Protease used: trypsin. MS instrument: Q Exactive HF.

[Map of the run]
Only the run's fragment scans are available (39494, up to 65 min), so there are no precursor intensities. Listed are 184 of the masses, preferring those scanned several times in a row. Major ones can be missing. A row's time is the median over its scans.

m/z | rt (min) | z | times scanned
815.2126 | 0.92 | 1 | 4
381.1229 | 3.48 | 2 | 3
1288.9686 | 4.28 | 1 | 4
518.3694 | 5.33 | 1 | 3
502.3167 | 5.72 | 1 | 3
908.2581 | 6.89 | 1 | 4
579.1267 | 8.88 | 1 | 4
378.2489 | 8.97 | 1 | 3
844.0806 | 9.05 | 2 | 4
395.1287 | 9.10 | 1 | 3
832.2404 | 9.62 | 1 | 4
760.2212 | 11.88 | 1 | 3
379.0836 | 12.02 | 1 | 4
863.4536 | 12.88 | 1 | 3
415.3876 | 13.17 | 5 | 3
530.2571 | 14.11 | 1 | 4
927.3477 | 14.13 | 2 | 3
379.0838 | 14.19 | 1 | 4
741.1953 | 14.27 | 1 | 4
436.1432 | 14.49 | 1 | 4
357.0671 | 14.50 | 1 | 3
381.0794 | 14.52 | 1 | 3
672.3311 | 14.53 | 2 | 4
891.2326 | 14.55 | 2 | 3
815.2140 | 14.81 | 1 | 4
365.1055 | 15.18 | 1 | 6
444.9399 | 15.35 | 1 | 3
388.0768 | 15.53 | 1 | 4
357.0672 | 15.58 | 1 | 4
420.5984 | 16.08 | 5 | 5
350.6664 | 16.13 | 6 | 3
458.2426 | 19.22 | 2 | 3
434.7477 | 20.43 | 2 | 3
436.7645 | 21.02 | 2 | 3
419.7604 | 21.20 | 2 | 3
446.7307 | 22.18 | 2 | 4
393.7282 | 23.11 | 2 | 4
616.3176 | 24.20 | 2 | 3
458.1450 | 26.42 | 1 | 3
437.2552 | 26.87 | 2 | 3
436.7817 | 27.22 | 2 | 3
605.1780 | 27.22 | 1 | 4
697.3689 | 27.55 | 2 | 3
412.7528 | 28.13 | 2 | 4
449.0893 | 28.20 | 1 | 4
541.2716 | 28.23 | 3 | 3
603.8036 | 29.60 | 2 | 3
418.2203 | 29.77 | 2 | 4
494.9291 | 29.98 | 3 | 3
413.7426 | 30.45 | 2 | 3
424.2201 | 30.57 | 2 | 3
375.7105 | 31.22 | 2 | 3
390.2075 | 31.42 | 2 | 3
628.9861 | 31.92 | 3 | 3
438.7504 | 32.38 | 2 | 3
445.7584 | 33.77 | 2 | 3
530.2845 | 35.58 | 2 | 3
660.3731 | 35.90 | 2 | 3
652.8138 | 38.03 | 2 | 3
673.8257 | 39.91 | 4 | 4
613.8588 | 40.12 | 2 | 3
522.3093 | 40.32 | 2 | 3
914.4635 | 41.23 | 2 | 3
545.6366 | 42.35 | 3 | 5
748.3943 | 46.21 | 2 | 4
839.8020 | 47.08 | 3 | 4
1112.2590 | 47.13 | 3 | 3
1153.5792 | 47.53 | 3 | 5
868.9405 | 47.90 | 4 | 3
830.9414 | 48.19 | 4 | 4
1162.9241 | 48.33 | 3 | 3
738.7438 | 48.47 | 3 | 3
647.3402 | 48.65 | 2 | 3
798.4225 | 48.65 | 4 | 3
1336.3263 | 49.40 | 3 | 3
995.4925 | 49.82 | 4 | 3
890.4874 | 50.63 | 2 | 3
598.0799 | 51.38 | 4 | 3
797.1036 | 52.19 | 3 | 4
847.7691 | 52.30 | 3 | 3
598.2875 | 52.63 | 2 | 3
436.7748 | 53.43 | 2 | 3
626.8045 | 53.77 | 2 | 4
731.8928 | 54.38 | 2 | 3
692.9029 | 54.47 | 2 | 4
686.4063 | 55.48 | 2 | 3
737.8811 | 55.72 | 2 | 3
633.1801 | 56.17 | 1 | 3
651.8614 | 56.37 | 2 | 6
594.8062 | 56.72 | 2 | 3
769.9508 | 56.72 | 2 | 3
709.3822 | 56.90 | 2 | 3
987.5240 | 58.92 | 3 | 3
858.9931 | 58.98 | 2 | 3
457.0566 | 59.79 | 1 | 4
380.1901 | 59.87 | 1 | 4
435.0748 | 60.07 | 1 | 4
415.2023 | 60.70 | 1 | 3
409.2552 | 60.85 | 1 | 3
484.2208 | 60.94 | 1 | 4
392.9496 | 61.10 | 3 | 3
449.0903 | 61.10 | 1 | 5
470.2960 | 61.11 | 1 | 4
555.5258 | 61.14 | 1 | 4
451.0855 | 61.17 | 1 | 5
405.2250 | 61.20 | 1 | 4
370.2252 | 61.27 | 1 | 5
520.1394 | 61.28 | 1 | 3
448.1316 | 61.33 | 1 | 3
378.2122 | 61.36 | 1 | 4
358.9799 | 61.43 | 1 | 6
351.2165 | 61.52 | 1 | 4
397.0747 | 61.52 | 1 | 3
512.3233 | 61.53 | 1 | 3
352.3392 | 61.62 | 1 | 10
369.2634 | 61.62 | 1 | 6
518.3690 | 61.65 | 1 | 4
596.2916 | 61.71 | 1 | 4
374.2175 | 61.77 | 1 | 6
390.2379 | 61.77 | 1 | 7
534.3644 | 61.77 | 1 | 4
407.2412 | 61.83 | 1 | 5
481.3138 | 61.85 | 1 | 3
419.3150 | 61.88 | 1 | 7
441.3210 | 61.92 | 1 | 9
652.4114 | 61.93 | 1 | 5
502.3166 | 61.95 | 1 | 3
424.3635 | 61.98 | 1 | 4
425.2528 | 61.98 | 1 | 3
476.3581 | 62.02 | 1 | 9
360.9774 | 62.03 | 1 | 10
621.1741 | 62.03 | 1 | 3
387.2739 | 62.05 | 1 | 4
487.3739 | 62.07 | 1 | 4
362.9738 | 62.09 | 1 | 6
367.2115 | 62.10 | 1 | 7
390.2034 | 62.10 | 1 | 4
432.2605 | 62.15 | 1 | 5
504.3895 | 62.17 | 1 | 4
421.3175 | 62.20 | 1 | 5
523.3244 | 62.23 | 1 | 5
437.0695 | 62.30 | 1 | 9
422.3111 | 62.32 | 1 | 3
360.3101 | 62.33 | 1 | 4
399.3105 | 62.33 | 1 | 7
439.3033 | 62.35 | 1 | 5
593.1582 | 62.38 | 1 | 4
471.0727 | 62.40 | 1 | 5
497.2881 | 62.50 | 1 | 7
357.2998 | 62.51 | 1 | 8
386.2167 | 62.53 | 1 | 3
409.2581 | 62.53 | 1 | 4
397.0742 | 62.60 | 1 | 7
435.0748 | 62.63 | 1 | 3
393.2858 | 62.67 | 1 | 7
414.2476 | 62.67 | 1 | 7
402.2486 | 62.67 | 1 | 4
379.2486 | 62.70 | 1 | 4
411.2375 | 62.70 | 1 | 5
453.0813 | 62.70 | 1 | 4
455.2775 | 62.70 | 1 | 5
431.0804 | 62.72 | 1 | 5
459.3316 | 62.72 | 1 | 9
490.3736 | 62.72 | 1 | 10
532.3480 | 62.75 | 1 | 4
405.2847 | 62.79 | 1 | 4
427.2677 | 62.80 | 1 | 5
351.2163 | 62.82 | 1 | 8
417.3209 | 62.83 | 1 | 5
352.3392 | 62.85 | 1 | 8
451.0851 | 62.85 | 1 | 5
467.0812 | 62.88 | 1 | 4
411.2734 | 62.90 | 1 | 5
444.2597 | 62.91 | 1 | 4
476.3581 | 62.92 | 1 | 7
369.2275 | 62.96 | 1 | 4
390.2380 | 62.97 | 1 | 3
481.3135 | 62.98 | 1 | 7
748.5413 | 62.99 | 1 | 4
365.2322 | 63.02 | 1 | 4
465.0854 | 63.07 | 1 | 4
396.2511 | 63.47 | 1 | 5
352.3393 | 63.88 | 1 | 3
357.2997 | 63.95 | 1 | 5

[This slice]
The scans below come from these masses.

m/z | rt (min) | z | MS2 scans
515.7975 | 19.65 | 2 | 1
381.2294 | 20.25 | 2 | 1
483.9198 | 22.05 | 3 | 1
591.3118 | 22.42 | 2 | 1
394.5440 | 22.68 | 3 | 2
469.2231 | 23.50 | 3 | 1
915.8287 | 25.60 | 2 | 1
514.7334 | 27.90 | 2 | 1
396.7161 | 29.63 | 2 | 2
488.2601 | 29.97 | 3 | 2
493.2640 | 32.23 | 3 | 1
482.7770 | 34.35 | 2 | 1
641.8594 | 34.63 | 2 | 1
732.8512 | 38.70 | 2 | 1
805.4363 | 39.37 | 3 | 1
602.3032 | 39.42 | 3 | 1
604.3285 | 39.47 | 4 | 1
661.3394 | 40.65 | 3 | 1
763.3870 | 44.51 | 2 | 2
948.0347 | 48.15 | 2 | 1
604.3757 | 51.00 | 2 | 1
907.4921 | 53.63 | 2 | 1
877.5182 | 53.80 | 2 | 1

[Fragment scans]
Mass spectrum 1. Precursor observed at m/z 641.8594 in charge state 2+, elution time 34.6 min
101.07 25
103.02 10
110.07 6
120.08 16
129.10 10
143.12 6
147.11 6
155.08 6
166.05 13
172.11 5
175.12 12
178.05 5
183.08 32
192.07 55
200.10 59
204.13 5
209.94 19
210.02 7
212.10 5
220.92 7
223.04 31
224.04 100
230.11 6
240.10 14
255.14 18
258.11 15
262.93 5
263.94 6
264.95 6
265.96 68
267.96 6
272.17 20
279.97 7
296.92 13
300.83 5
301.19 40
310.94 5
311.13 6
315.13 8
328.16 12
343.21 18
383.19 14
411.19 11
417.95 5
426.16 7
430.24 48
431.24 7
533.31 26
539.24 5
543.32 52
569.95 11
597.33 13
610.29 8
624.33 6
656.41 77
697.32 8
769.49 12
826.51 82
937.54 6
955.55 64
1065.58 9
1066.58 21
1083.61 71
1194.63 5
Match: AQQEGILLSAPR (0.99)
Fragment matches: Imm-Q 101.07, a2 172.11, y1 175.12, b2-NH3 183.08, b2 200.10, internal QE-CO 230.11, internal QE-H2O 240.10, y2-NH3 255.14, internal QE 258.11, y2 272.17, b3-NH3 311.13, internal QEG 315.13, b3 328.16, y3 343.21, y4 430.24, y10-H2O^2 533.31, y5 543.32, y11-H2O^2 597.33, y6 656.41, y7 769.49, y8 826.51, y9-H2O 937.54, y9 955.55, y10-NH3 1066.58, y10 1083.61, y11-NH3 1194.63

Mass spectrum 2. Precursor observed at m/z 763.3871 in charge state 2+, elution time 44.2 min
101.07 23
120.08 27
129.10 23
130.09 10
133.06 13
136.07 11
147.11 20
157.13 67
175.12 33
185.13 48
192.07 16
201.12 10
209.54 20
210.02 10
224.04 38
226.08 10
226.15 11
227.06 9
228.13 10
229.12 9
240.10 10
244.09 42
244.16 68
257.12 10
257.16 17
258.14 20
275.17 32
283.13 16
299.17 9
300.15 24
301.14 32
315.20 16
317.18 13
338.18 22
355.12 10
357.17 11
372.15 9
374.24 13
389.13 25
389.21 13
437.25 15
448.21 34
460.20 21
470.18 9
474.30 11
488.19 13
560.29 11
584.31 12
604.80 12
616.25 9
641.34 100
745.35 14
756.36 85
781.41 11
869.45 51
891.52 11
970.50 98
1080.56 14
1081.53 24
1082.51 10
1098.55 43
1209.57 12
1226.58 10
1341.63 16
Match: ALDQQTIDGFVYR (0.99)
Fragment matches: Imm-Q 101.07, Imm-F 120.08, Imm-Y 136.07, a2 157.13, y1 175.12, b2 185.13, internal LD-CO 201.12, internal LD 229.12, internal DQ 244.09, internal QQ 257.12, b3 300.15, y2 338.18, internal LDQ 357.17, internal DQQ 372.15, y3 437.25, y4 584.31, y10-H2O^2 604.80, y5 641.34, y6 756.36, y7 869.45, y8 970.50, y9-NH3 1081.53, y9 1098.55, y11 1341.63

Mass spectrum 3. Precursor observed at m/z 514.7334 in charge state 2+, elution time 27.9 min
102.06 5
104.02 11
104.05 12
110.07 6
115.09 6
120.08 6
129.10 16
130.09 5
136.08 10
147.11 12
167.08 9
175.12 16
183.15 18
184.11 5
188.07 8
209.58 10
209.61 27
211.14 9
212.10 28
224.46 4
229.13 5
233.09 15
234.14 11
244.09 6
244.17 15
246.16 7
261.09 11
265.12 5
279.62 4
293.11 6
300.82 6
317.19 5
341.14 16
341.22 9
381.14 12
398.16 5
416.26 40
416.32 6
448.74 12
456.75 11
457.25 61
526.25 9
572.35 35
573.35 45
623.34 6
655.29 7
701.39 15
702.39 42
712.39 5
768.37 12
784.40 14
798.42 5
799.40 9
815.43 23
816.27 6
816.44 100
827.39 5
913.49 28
Match: MELEYESK (0.90)
Fragment matches: Imm-E 102.06, Imm-M 104.05, y1-H2O 129.10, y1-NH3 130.09, Imm-Y 136.08, y1 147.11, a2 233.09, y2 234.14, b2 261.09, y4 526.25, y5 655.29, y6 768.37
Likely also present: LPNEGVGLAR (2+, m/z 513.29): y1 175.12, b2 211.14, y2 246.16, y4 416.26, y6 572.35, y7 701.39, y8 815.43

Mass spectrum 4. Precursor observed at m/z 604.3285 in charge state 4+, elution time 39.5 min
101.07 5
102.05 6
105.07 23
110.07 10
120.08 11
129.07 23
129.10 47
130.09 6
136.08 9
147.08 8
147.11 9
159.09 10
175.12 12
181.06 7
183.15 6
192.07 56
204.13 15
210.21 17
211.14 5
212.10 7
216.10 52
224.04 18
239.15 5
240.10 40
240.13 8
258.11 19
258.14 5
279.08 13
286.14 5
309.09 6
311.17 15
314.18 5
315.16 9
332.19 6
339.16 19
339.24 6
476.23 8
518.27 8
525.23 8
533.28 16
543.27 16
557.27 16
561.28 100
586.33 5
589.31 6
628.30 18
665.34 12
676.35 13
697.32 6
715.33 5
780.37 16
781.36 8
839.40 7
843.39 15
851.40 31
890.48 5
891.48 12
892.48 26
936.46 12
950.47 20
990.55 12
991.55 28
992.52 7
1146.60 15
Match: VRDDAASQLAIKPLPYSLAEEK (0.99)
Fragment matches: Imm-Q 101.07, Imm-E 102.05, b2-NH3^2 120.08, y1-H2O 129.10, y1-NH3 130.09, Imm-Y 136.08, y1 147.11, b2-NH3 239.15, y2-H2O 258.14, y4 476.23, b5 557.27, y5 589.31, b6 628.30, y6 676.35, b7-H2O 697.32, b7 715.33, y7 839.40, b8 843.39, y8 936.46, y10 1146.60

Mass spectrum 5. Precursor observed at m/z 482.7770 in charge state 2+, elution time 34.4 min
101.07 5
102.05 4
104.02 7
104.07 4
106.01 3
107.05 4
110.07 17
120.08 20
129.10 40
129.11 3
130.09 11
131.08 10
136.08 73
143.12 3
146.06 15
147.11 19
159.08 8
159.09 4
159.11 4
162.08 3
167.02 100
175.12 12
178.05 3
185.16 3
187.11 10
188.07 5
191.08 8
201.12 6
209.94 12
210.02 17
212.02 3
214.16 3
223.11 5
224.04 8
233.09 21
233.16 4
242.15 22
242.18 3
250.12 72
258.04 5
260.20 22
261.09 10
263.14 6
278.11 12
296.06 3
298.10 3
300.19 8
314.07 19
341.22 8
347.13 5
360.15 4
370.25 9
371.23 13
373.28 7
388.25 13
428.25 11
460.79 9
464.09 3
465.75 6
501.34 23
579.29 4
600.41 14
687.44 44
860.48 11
Match: NYSVIQLK (0.99)
Fragment matches: Imm-Q 101.07, y1-H2O 129.10, y1-NH3 130.09, Imm-Y 136.08, y1 147.11, a2 250.12, y2 260.20, b2-NH3 261.09, b2 278.11, internal SVI 300.19, internal VIQ 341.22, b3-H2O 347.13, y3-H2O 370.25, y3-NH3 371.23, y3 388.25, internal SVIQ 428.25, y4 501.34, y5 600.41, y6 687.44

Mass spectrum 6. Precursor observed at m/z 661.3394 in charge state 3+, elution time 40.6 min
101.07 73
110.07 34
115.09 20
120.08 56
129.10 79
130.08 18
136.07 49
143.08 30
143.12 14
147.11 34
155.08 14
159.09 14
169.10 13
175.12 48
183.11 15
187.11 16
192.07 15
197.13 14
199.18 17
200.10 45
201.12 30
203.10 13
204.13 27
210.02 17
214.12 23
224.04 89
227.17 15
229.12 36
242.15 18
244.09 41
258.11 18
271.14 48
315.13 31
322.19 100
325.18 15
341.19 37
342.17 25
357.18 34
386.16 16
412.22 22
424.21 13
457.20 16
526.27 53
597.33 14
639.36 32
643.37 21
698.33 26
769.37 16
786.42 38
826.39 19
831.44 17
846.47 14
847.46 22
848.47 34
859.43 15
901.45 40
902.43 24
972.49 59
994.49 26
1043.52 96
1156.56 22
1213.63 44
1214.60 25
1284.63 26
Match: IDQAAAQAGIAADFINAHGK (0.99)
Fragment matches: Imm-Q 101.07, Imm-H 110.07, Imm-F 120.08, y1-H2O 129.10, y1-NH3 130.08, y1 147.11, y2-NH3 187.11, a2 201.12, y2 204.13, internal AAA 214.12, b2 229.12, internal AGI 242.15, internal AAD 258.11, internal QAA 271.14, internal DQA 315.13, y3 341.19, internal QAAA 342.17, b3 357.18, y4 412.22, y5 526.27, y6 639.36, y7 786.42, y8 901.45, y9 972.49, y10 1043.52, y12 1213.63

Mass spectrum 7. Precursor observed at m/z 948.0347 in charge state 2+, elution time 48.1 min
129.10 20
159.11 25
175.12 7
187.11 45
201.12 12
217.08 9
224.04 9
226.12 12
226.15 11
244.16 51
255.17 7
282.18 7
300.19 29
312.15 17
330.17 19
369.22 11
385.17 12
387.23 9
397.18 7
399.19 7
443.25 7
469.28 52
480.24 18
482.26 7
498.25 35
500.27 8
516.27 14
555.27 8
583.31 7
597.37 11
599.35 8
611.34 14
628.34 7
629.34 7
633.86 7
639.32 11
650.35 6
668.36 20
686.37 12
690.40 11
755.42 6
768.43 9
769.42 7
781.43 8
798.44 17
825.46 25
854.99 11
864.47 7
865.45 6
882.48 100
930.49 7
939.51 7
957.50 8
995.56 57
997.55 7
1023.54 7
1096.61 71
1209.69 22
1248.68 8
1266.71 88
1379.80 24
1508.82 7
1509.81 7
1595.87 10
Match: SVLSELGLTLGGGNKPQPK (0.99)
Fragment matches: y1-H2O 129.10, a2 159.11, b2 187.11, internal LS 201.12, internal SE 217.08, internal PQ 226.12, y2-H2O 226.15, y2 244.16, b3-H2O 282.18, b3 300.19, internal LSE-H2O 312.15, internal LSE 330.17, internal LSEL 443.25, y4 469.28, b5-H2O 498.25, b5 516.27, y5 597.37, b6-H2O 611.34, b6 629.34, y13^2 633.86, b7-H2O 668.36, b7 686.37, y14^2 690.40, y7 768.43, b8-H2O 781.43, y16^2 798.44, y8 825.46, y17^2 854.99, y9-NH3 865.45, y9 882.48, prec-NH3^2 939.51, y10 995.56, y11 1096.61, y12 1209.69, y13 1266.71, y14 1379.80, y16 1595.87

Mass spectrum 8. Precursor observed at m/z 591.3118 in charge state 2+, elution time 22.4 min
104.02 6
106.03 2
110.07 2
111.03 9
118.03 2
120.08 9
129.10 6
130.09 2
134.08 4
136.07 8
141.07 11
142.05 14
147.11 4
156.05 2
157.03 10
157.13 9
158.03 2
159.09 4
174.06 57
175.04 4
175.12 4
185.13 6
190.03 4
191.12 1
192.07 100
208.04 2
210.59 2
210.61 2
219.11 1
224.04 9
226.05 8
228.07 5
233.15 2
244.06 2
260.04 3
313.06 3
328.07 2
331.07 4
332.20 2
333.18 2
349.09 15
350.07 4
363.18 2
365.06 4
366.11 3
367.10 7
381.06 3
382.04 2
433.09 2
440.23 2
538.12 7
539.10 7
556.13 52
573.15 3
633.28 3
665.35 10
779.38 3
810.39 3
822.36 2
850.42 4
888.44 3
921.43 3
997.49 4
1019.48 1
Match: ALFANPQHQR (0.90)
Fragment matches: Imm-H 110.07, Imm-F 120.08, a2 157.13, y1 175.12, b2 185.13, b3 332.20, y5^2 333.18, y3 440.23, y5 665.35, y6 779.38, y7 850.42, y8 997.49

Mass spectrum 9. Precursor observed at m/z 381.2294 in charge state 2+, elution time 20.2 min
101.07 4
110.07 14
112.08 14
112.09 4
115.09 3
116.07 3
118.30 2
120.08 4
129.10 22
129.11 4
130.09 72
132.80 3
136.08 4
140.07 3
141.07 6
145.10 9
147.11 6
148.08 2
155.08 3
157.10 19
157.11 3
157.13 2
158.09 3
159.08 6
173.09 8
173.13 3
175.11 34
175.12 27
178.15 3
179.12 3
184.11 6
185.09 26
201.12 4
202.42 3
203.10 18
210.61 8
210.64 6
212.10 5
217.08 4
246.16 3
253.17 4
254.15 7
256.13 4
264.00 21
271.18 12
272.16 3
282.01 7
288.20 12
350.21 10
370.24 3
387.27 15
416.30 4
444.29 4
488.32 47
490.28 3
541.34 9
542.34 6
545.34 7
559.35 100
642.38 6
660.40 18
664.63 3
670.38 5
Match: TTATVLR (0.98)
Fragment matches: Imm-R-NH3 112.09, Imm-R 129.11, internal TA-CO 145.10, internal TA-H2O 155.08, y1-H2O 157.11, y1-NH3 158.09, internal TA 173.09, internal TV-CO 173.13, a2 175.11, y1 175.12, b2-H2O 185.09, internal TV 201.12, b2 203.10, internal ATV-H2O 254.15, b3-H2O 256.13, y2-NH3 271.18, internal ATV 272.16, y2 288.20, y3 387.27, y4 488.32, y5-H2O 541.34, y5 559.35, y6 660.40

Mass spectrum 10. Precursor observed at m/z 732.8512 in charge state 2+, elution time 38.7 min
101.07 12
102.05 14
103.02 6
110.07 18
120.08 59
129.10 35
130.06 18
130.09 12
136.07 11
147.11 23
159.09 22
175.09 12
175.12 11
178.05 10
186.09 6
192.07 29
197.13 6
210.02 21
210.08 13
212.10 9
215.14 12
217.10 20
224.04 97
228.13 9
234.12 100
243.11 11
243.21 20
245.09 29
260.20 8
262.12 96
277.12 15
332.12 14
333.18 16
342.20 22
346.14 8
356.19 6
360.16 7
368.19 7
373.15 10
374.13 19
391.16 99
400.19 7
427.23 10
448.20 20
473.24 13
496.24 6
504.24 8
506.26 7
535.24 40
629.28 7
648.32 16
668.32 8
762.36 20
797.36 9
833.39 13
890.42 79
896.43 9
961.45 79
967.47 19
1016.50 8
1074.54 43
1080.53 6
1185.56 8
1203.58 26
Match: NFELAGANLSDADK (0.99)
Fragment matches: Imm-E 102.05, Imm-F 120.08, y1-H2O 129.10, y1-NH3 130.09, y1 147.11, internal AN 186.09, internal NL 228.13, a2 234.12, internal GAN 243.11, b2-NH3 245.09, b2 262.12, internal FE 277.12, y3 333.18, internal GANL 356.19, b3-H2O 373.15, b3-NH3 374.13, b3 391.16, y4 448.20, b4 504.24, y5 535.24, y6 648.32, y7 762.36, y8 833.39, y9 890.42, y10 961.45, y11 1074.54, b12-H2O 1185.56

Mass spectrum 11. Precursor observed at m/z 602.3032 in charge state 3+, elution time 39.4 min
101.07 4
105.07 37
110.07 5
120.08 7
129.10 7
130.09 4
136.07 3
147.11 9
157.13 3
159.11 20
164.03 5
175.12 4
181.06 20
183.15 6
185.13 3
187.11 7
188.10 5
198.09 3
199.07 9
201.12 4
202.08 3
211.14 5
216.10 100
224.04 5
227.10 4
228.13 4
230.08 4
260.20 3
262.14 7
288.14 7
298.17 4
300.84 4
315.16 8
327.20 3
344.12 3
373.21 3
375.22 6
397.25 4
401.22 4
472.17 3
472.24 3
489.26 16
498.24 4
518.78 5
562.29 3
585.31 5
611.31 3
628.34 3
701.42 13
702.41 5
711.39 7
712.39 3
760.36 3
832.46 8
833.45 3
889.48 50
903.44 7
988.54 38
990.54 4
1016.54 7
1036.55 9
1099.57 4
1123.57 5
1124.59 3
Match: NDNQPLSPEVWQHLK (0.90)
Fragment matches: Imm-Q 101.07, Imm-H 110.07, y1-H2O 129.10, y1-NH3 130.09, y1 147.11, a2 202.08, b2 230.08, y2 260.20, b3 344.12, y3 397.25, b4 472.17, y8^2 518.78, y9^2 562.29, y5 711.39, y8 1036.55, y9 1123.57

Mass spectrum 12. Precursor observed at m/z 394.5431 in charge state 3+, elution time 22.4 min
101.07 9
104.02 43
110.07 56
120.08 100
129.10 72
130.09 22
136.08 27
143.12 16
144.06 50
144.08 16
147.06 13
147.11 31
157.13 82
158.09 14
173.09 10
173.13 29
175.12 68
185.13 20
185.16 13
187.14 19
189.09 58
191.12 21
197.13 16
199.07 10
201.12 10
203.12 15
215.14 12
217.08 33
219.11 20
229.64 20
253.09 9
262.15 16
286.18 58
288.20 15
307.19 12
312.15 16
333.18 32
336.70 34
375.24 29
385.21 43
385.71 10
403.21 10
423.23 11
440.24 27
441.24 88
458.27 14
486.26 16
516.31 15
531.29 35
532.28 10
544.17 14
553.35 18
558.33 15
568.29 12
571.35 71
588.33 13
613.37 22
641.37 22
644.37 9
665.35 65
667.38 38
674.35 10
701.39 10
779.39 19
The same neutral mass as scan 8, at another charge and at about the same time. Recurring here: that scan's b2, y1, y3, y5, y5^2 and y6.
Match: ALFANPQHQR (0.99)
Fragment matches: Imm-Q 101.07, Imm-H 110.07, Imm-F 120.08, a2 157.13, y1-NH3 158.09, y1 175.12, b2 185.13, y5^2 333.18, y3 440.24, y4 568.29, y5 665.35, y6 779.39

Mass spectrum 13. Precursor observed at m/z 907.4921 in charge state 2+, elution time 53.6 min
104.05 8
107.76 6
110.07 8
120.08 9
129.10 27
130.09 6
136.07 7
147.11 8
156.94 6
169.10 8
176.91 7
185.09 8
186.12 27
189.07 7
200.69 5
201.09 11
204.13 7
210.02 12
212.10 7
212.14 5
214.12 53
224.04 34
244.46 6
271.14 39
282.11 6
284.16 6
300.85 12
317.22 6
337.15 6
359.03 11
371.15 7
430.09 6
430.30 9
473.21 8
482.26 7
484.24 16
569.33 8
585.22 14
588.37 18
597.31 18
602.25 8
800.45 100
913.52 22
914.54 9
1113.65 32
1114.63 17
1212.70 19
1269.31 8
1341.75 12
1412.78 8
Match: NVGMAEVSLIPDSALLGK (0.99)
Fragment matches: Imm-M 104.05, y1-H2O 129.10, y1-NH3 130.09, y1 147.11, a2 186.12, internal AE 201.09, y2 204.13, b2 214.12, b3 271.14, y3 317.22, internal PDSA 371.15, y4 430.30, b5 473.21, b6-NH3 585.22, y6 588.37, b6 602.25, y8 800.45, y9 913.52, y11 1113.65, y12 1212.70, y13 1341.75, y14 1412.78

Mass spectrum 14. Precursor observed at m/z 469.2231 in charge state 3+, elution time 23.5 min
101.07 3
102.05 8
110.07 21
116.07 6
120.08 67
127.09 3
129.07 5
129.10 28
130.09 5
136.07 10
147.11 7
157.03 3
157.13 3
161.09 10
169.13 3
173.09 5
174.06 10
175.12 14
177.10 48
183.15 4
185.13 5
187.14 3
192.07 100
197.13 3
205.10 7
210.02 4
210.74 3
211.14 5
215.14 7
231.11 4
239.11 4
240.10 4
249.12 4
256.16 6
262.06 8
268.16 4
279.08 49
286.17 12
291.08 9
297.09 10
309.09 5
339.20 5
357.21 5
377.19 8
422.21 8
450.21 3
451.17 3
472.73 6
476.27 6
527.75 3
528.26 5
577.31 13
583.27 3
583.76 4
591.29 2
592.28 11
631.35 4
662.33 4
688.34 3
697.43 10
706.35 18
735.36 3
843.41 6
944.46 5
Match: GFEQTHETVAMR (0.99)
Fragment matches: Imm-Q 101.07, Imm-E 102.05, Imm-H 110.07, Imm-F 120.08, y1 175.12, a2 177.10, b2 205.10, y3 377.19, y7^2 422.21, y8^2 472.73, y4 476.27, y9-H2O^2 527.75, y5 577.31, y10-H2O^2 592.28, y6-H2O 688.34, y6 706.35, y7 843.41, y8 944.46

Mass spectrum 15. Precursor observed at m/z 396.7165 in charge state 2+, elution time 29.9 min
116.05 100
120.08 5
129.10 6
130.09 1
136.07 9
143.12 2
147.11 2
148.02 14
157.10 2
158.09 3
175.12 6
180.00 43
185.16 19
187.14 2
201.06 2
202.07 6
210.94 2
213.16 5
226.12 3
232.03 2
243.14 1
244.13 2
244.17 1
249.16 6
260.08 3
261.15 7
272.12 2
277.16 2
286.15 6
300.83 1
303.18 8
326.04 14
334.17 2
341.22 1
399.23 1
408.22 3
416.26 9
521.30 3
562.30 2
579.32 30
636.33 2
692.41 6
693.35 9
Match: VGDLFNK (0.90)
Fragment matches: Imm-F 120.08, a2 129.10, y1-NH3 130.09, y1 147.11, b2 157.10, y2-H2O 243.14, a3 244.13, y2 261.15, b3 272.12, y3 408.22, y4 521.30, y5 636.33, y6 693.35

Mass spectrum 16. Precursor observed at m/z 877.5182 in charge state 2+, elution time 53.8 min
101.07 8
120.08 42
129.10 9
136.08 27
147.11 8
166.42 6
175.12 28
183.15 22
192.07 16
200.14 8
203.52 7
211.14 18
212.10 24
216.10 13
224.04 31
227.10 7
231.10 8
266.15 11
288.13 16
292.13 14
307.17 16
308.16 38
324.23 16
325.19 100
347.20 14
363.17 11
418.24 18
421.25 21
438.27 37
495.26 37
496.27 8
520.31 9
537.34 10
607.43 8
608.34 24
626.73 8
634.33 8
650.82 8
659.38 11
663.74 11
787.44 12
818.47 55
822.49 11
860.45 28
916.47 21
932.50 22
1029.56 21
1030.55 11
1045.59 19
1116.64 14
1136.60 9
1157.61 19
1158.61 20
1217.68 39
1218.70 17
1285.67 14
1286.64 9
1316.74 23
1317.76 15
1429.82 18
Match: NPILVTALNPIIGYQK (0.99)
Fragment matches: Imm-Q 101.07, y1-H2O 129.10, Imm-Y 136.08, y1 147.11, internal PI-CO 183.15, internal PI 211.14, b2 212.10, internal YQ 292.13, b3-H2O 307.17, b3-NH3 308.16, internal PIL 324.23, b3 325.19, b4-NH3 421.25, b4 438.27, y4 495.26, b5-NH3 520.31, b5 537.34, y5 608.34, y7 818.47, y8 932.50, y9 1045.59, y10 1116.64, y11 1217.68, y12 1316.74, y13 1429.82

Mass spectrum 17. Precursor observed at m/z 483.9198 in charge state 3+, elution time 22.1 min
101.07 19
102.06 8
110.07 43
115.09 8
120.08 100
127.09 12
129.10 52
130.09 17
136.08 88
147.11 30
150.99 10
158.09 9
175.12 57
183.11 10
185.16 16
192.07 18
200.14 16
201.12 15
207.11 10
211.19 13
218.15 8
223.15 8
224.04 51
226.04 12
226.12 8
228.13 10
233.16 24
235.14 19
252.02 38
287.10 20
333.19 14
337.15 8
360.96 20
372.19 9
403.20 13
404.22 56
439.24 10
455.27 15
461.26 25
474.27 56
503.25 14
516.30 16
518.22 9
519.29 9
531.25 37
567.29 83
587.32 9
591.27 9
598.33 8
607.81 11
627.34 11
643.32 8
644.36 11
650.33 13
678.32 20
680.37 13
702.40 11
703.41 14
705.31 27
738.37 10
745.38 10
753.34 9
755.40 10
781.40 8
Match: SRDTAFQQVQAAK (0.95)
Fragment matches: Imm-Q 101.07, Imm-F 120.08, y1-H2O 129.10, y1-NH3 130.09, y1 147.11, y2-H2O 200.14, y2-NH3 201.12, y2 218.15, a5 503.25, b5 531.25, y6-NH3 627.34, a6 650.33, b6 678.32, y7-NH3 755.40

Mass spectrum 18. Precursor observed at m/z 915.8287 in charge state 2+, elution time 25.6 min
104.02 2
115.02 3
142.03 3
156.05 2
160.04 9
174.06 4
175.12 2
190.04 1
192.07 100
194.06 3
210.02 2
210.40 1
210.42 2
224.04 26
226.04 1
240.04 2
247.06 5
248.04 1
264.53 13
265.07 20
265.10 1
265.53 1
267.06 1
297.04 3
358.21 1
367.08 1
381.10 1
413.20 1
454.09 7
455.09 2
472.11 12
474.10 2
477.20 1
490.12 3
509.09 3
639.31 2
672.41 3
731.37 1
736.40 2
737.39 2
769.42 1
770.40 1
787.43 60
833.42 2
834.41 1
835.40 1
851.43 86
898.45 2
Match: no reliable match

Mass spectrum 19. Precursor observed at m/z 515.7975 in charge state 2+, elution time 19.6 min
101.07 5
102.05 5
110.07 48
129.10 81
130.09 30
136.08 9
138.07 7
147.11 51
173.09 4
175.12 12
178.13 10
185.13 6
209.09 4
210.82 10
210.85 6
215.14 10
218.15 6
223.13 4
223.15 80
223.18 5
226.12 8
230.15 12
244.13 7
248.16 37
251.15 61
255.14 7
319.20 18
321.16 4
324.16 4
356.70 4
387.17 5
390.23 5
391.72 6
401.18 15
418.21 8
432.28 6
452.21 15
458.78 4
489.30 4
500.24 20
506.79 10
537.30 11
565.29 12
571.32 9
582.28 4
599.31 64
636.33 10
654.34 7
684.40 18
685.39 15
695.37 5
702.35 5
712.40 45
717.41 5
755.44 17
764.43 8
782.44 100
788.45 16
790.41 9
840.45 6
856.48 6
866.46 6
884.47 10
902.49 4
Match: REDVVIATK (0.99)
Fragment matches: Imm-E 102.05, y1-H2O 129.10, y1-NH3 130.09, y1 147.11, y2-H2O 230.15, y2 248.16, y3 319.20, b6^2 356.70, b3 401.18, y4 432.28, b4 500.24, prec-H2O^2 506.79, a5 571.32, b5-NH3 582.28, b5 599.31, a6 684.40, b6-NH3 695.37, b6 712.40, y8-H2O 856.48, b8-H2O 866.46, b8 884.47

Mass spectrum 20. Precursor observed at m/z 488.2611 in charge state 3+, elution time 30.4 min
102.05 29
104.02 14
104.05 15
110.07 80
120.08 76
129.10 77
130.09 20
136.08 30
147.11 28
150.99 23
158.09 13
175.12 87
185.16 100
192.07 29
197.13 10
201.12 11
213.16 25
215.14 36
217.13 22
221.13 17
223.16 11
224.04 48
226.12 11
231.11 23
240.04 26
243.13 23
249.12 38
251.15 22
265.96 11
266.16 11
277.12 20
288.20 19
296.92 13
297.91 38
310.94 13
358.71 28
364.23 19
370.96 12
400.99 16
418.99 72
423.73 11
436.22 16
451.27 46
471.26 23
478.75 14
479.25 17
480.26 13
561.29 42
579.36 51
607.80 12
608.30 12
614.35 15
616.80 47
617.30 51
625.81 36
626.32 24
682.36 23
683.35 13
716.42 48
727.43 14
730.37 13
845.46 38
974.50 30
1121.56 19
Match: VLEFEEHKYLR (0.99)
Fragment matches: Imm-E 102.05, Imm-H 110.07, Imm-F 120.08, Imm-Y 136.08, y1-NH3 158.09, y1 175.12, a2 185.16, b2 213.16, internal LE-CO 215.14, internal LE 243.13, internal EF-CO 249.12, internal HK 266.16, internal EF 277.12, y2 288.20, y5^2 358.71, y3 451.27, y7-H2O^2 478.75, y8^2 561.29, y4 579.36, y9-H2O^2 616.80, y9-H2O^2 M+1 617.30, y9^2 625.81, y10^2 682.36, y5 716.42, y6 845.46, y7 974.50, y8 1121.56

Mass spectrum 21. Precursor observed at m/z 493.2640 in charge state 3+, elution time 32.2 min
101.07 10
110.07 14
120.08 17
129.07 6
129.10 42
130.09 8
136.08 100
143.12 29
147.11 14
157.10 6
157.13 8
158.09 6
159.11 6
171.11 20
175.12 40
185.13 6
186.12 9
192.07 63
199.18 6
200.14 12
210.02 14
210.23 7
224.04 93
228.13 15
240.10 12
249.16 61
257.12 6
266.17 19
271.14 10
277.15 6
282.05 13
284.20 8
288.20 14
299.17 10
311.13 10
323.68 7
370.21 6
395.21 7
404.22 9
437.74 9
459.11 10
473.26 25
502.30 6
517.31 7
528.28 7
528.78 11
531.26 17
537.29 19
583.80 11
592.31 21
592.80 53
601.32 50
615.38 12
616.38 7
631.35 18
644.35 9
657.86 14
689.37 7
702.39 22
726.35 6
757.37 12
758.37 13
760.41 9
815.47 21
Match: YIQQAVEDSLRR (0.99)
Fragment matches: Imm-Q 101.07, Imm-Y 136.08, y1-NH3 158.09, y1 175.12, a2 249.16, internal QQ 257.12, y4^2 266.17, b2 277.15, internal QAV 299.17, y5^2 323.68, internal IQQ 370.21, y7^2 437.74, y8^2 473.26, y9-H2O^2 528.28, y9-NH3^2 528.78, y9^2 537.29, y10-H2O^2 592.31, y10-NH3^2 592.80, y10^2 601.32, y11^2 657.86, y6-NH3 758.37
Likely also present: AVLANLTAGR (2+, m/z 493.29): b2 171.11, b3 284.20, y4 404.22, y5 517.31, y6 631.35, y7 702.39, y8 815.47

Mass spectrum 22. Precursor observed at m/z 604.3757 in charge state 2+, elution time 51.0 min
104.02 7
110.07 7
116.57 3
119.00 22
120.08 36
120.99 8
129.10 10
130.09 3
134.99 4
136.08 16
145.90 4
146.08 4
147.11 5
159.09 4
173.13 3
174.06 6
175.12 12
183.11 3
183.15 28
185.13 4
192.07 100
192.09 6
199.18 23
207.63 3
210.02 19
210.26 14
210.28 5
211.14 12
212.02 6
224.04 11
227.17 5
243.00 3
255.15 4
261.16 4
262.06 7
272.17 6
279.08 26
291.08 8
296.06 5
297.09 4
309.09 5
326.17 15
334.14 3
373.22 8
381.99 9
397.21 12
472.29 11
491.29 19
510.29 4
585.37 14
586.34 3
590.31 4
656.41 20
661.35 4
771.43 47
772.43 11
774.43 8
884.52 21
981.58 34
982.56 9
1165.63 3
Match: ILPLDALVTPR (0.99)
Fragment matches: y1 175.12, a2 199.18, b2 227.17, y2-NH3 255.15, y2 272.17, internal PLD 326.17, y3 373.22, internal PLDA 397.21, y4 472.29, y9^2 491.29, internal PLDAL 510.29, y5 585.37, y6 656.41, y7 771.43, y8 884.52, y9 981.58

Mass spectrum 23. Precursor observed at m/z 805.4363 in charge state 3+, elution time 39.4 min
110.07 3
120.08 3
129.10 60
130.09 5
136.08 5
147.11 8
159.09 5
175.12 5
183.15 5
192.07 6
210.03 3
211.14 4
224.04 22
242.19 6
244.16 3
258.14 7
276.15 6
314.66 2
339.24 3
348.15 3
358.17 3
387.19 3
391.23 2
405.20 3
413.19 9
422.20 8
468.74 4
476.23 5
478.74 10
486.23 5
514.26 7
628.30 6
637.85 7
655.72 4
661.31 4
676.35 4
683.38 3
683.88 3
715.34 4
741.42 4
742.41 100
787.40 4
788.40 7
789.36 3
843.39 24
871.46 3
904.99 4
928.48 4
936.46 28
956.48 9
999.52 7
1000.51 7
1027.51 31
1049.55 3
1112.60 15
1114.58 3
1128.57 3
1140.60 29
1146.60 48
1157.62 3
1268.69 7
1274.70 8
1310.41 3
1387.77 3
The same neutral mass as scan 4, at another charge and at about the same time. The peaks in common include that scan's b6, b7, b8, y1, y4, y6, y8 and y10.
Match: VRDDAASQLAIKPLPYSLAEEK (0.99)
Fragment matches: b2-NH3^2 120.08, y1-H2O 129.10, y1-NH3 130.09, Imm-Y 136.08, y1 147.11, internal PL-CO 183.15, internal PL 211.14, internal IK 242.19, y2-H2O 258.14, y2 276.15, b6^2 314.66, internal IKP 339.24, internal PYS 348.15, b7^2 358.17, y3-H2O 387.19, y3 405.20, b8-H2O^2 413.19, b8^2 422.20, y8^2 468.74, y4 476.23, b9^2 478.74, b4 486.23, b10^2 514.26, b6 628.30, y11^2 637.85, internal PYSLAE 661.31, y6 676.35, b13^2 683.38, b13^2 M+1 683.88, b7 715.34, b8 843.39, a9 928.48, y8 936.46, b9 956.48, a10 999.52, b10 1027.51, y9 1049.55, a11 1112.60, b11 1140.60, y10 1146.60, b12 1268.69, y11 1274.70, y12 1387.77

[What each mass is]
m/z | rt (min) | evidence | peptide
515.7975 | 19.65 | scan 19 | REDVVIATK
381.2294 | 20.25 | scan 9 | TTATVLR
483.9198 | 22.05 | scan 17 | SRDTAFQQVQAAK
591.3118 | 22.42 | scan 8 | ALFANPQHQR
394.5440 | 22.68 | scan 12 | ALFANPQHQR
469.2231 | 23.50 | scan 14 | GFEQTHETVAMR
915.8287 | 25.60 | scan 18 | unknown
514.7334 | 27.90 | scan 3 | MELEYESK
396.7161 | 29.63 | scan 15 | VGDLFNK
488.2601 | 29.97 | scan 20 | VLEFEEHKYLR
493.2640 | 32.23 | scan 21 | YIQQAVEDSLRR
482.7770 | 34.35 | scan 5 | NYSVIQLK
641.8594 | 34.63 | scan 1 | AQQEGILLSAPR
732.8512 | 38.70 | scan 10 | NFELAGANLSDADK
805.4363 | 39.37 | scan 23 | VRDDAASQLAIKPLPYSLAEEK
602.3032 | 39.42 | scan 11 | NDNQPLSPEVWQHLK
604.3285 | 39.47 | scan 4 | VRDDAASQLAIKPLPYSLAEEK
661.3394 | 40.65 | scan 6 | IDQAAAQAGIAADFINAHGK
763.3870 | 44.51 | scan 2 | ALDQQTIDGFVYR
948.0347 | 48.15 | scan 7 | SVLSELGLTLGGGNKPQPK
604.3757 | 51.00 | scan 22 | ILPLDALVTPR
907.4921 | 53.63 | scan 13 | NVGMAEVSLIPDSALLGK
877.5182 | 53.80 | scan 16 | NPILVTALNPIIGYQK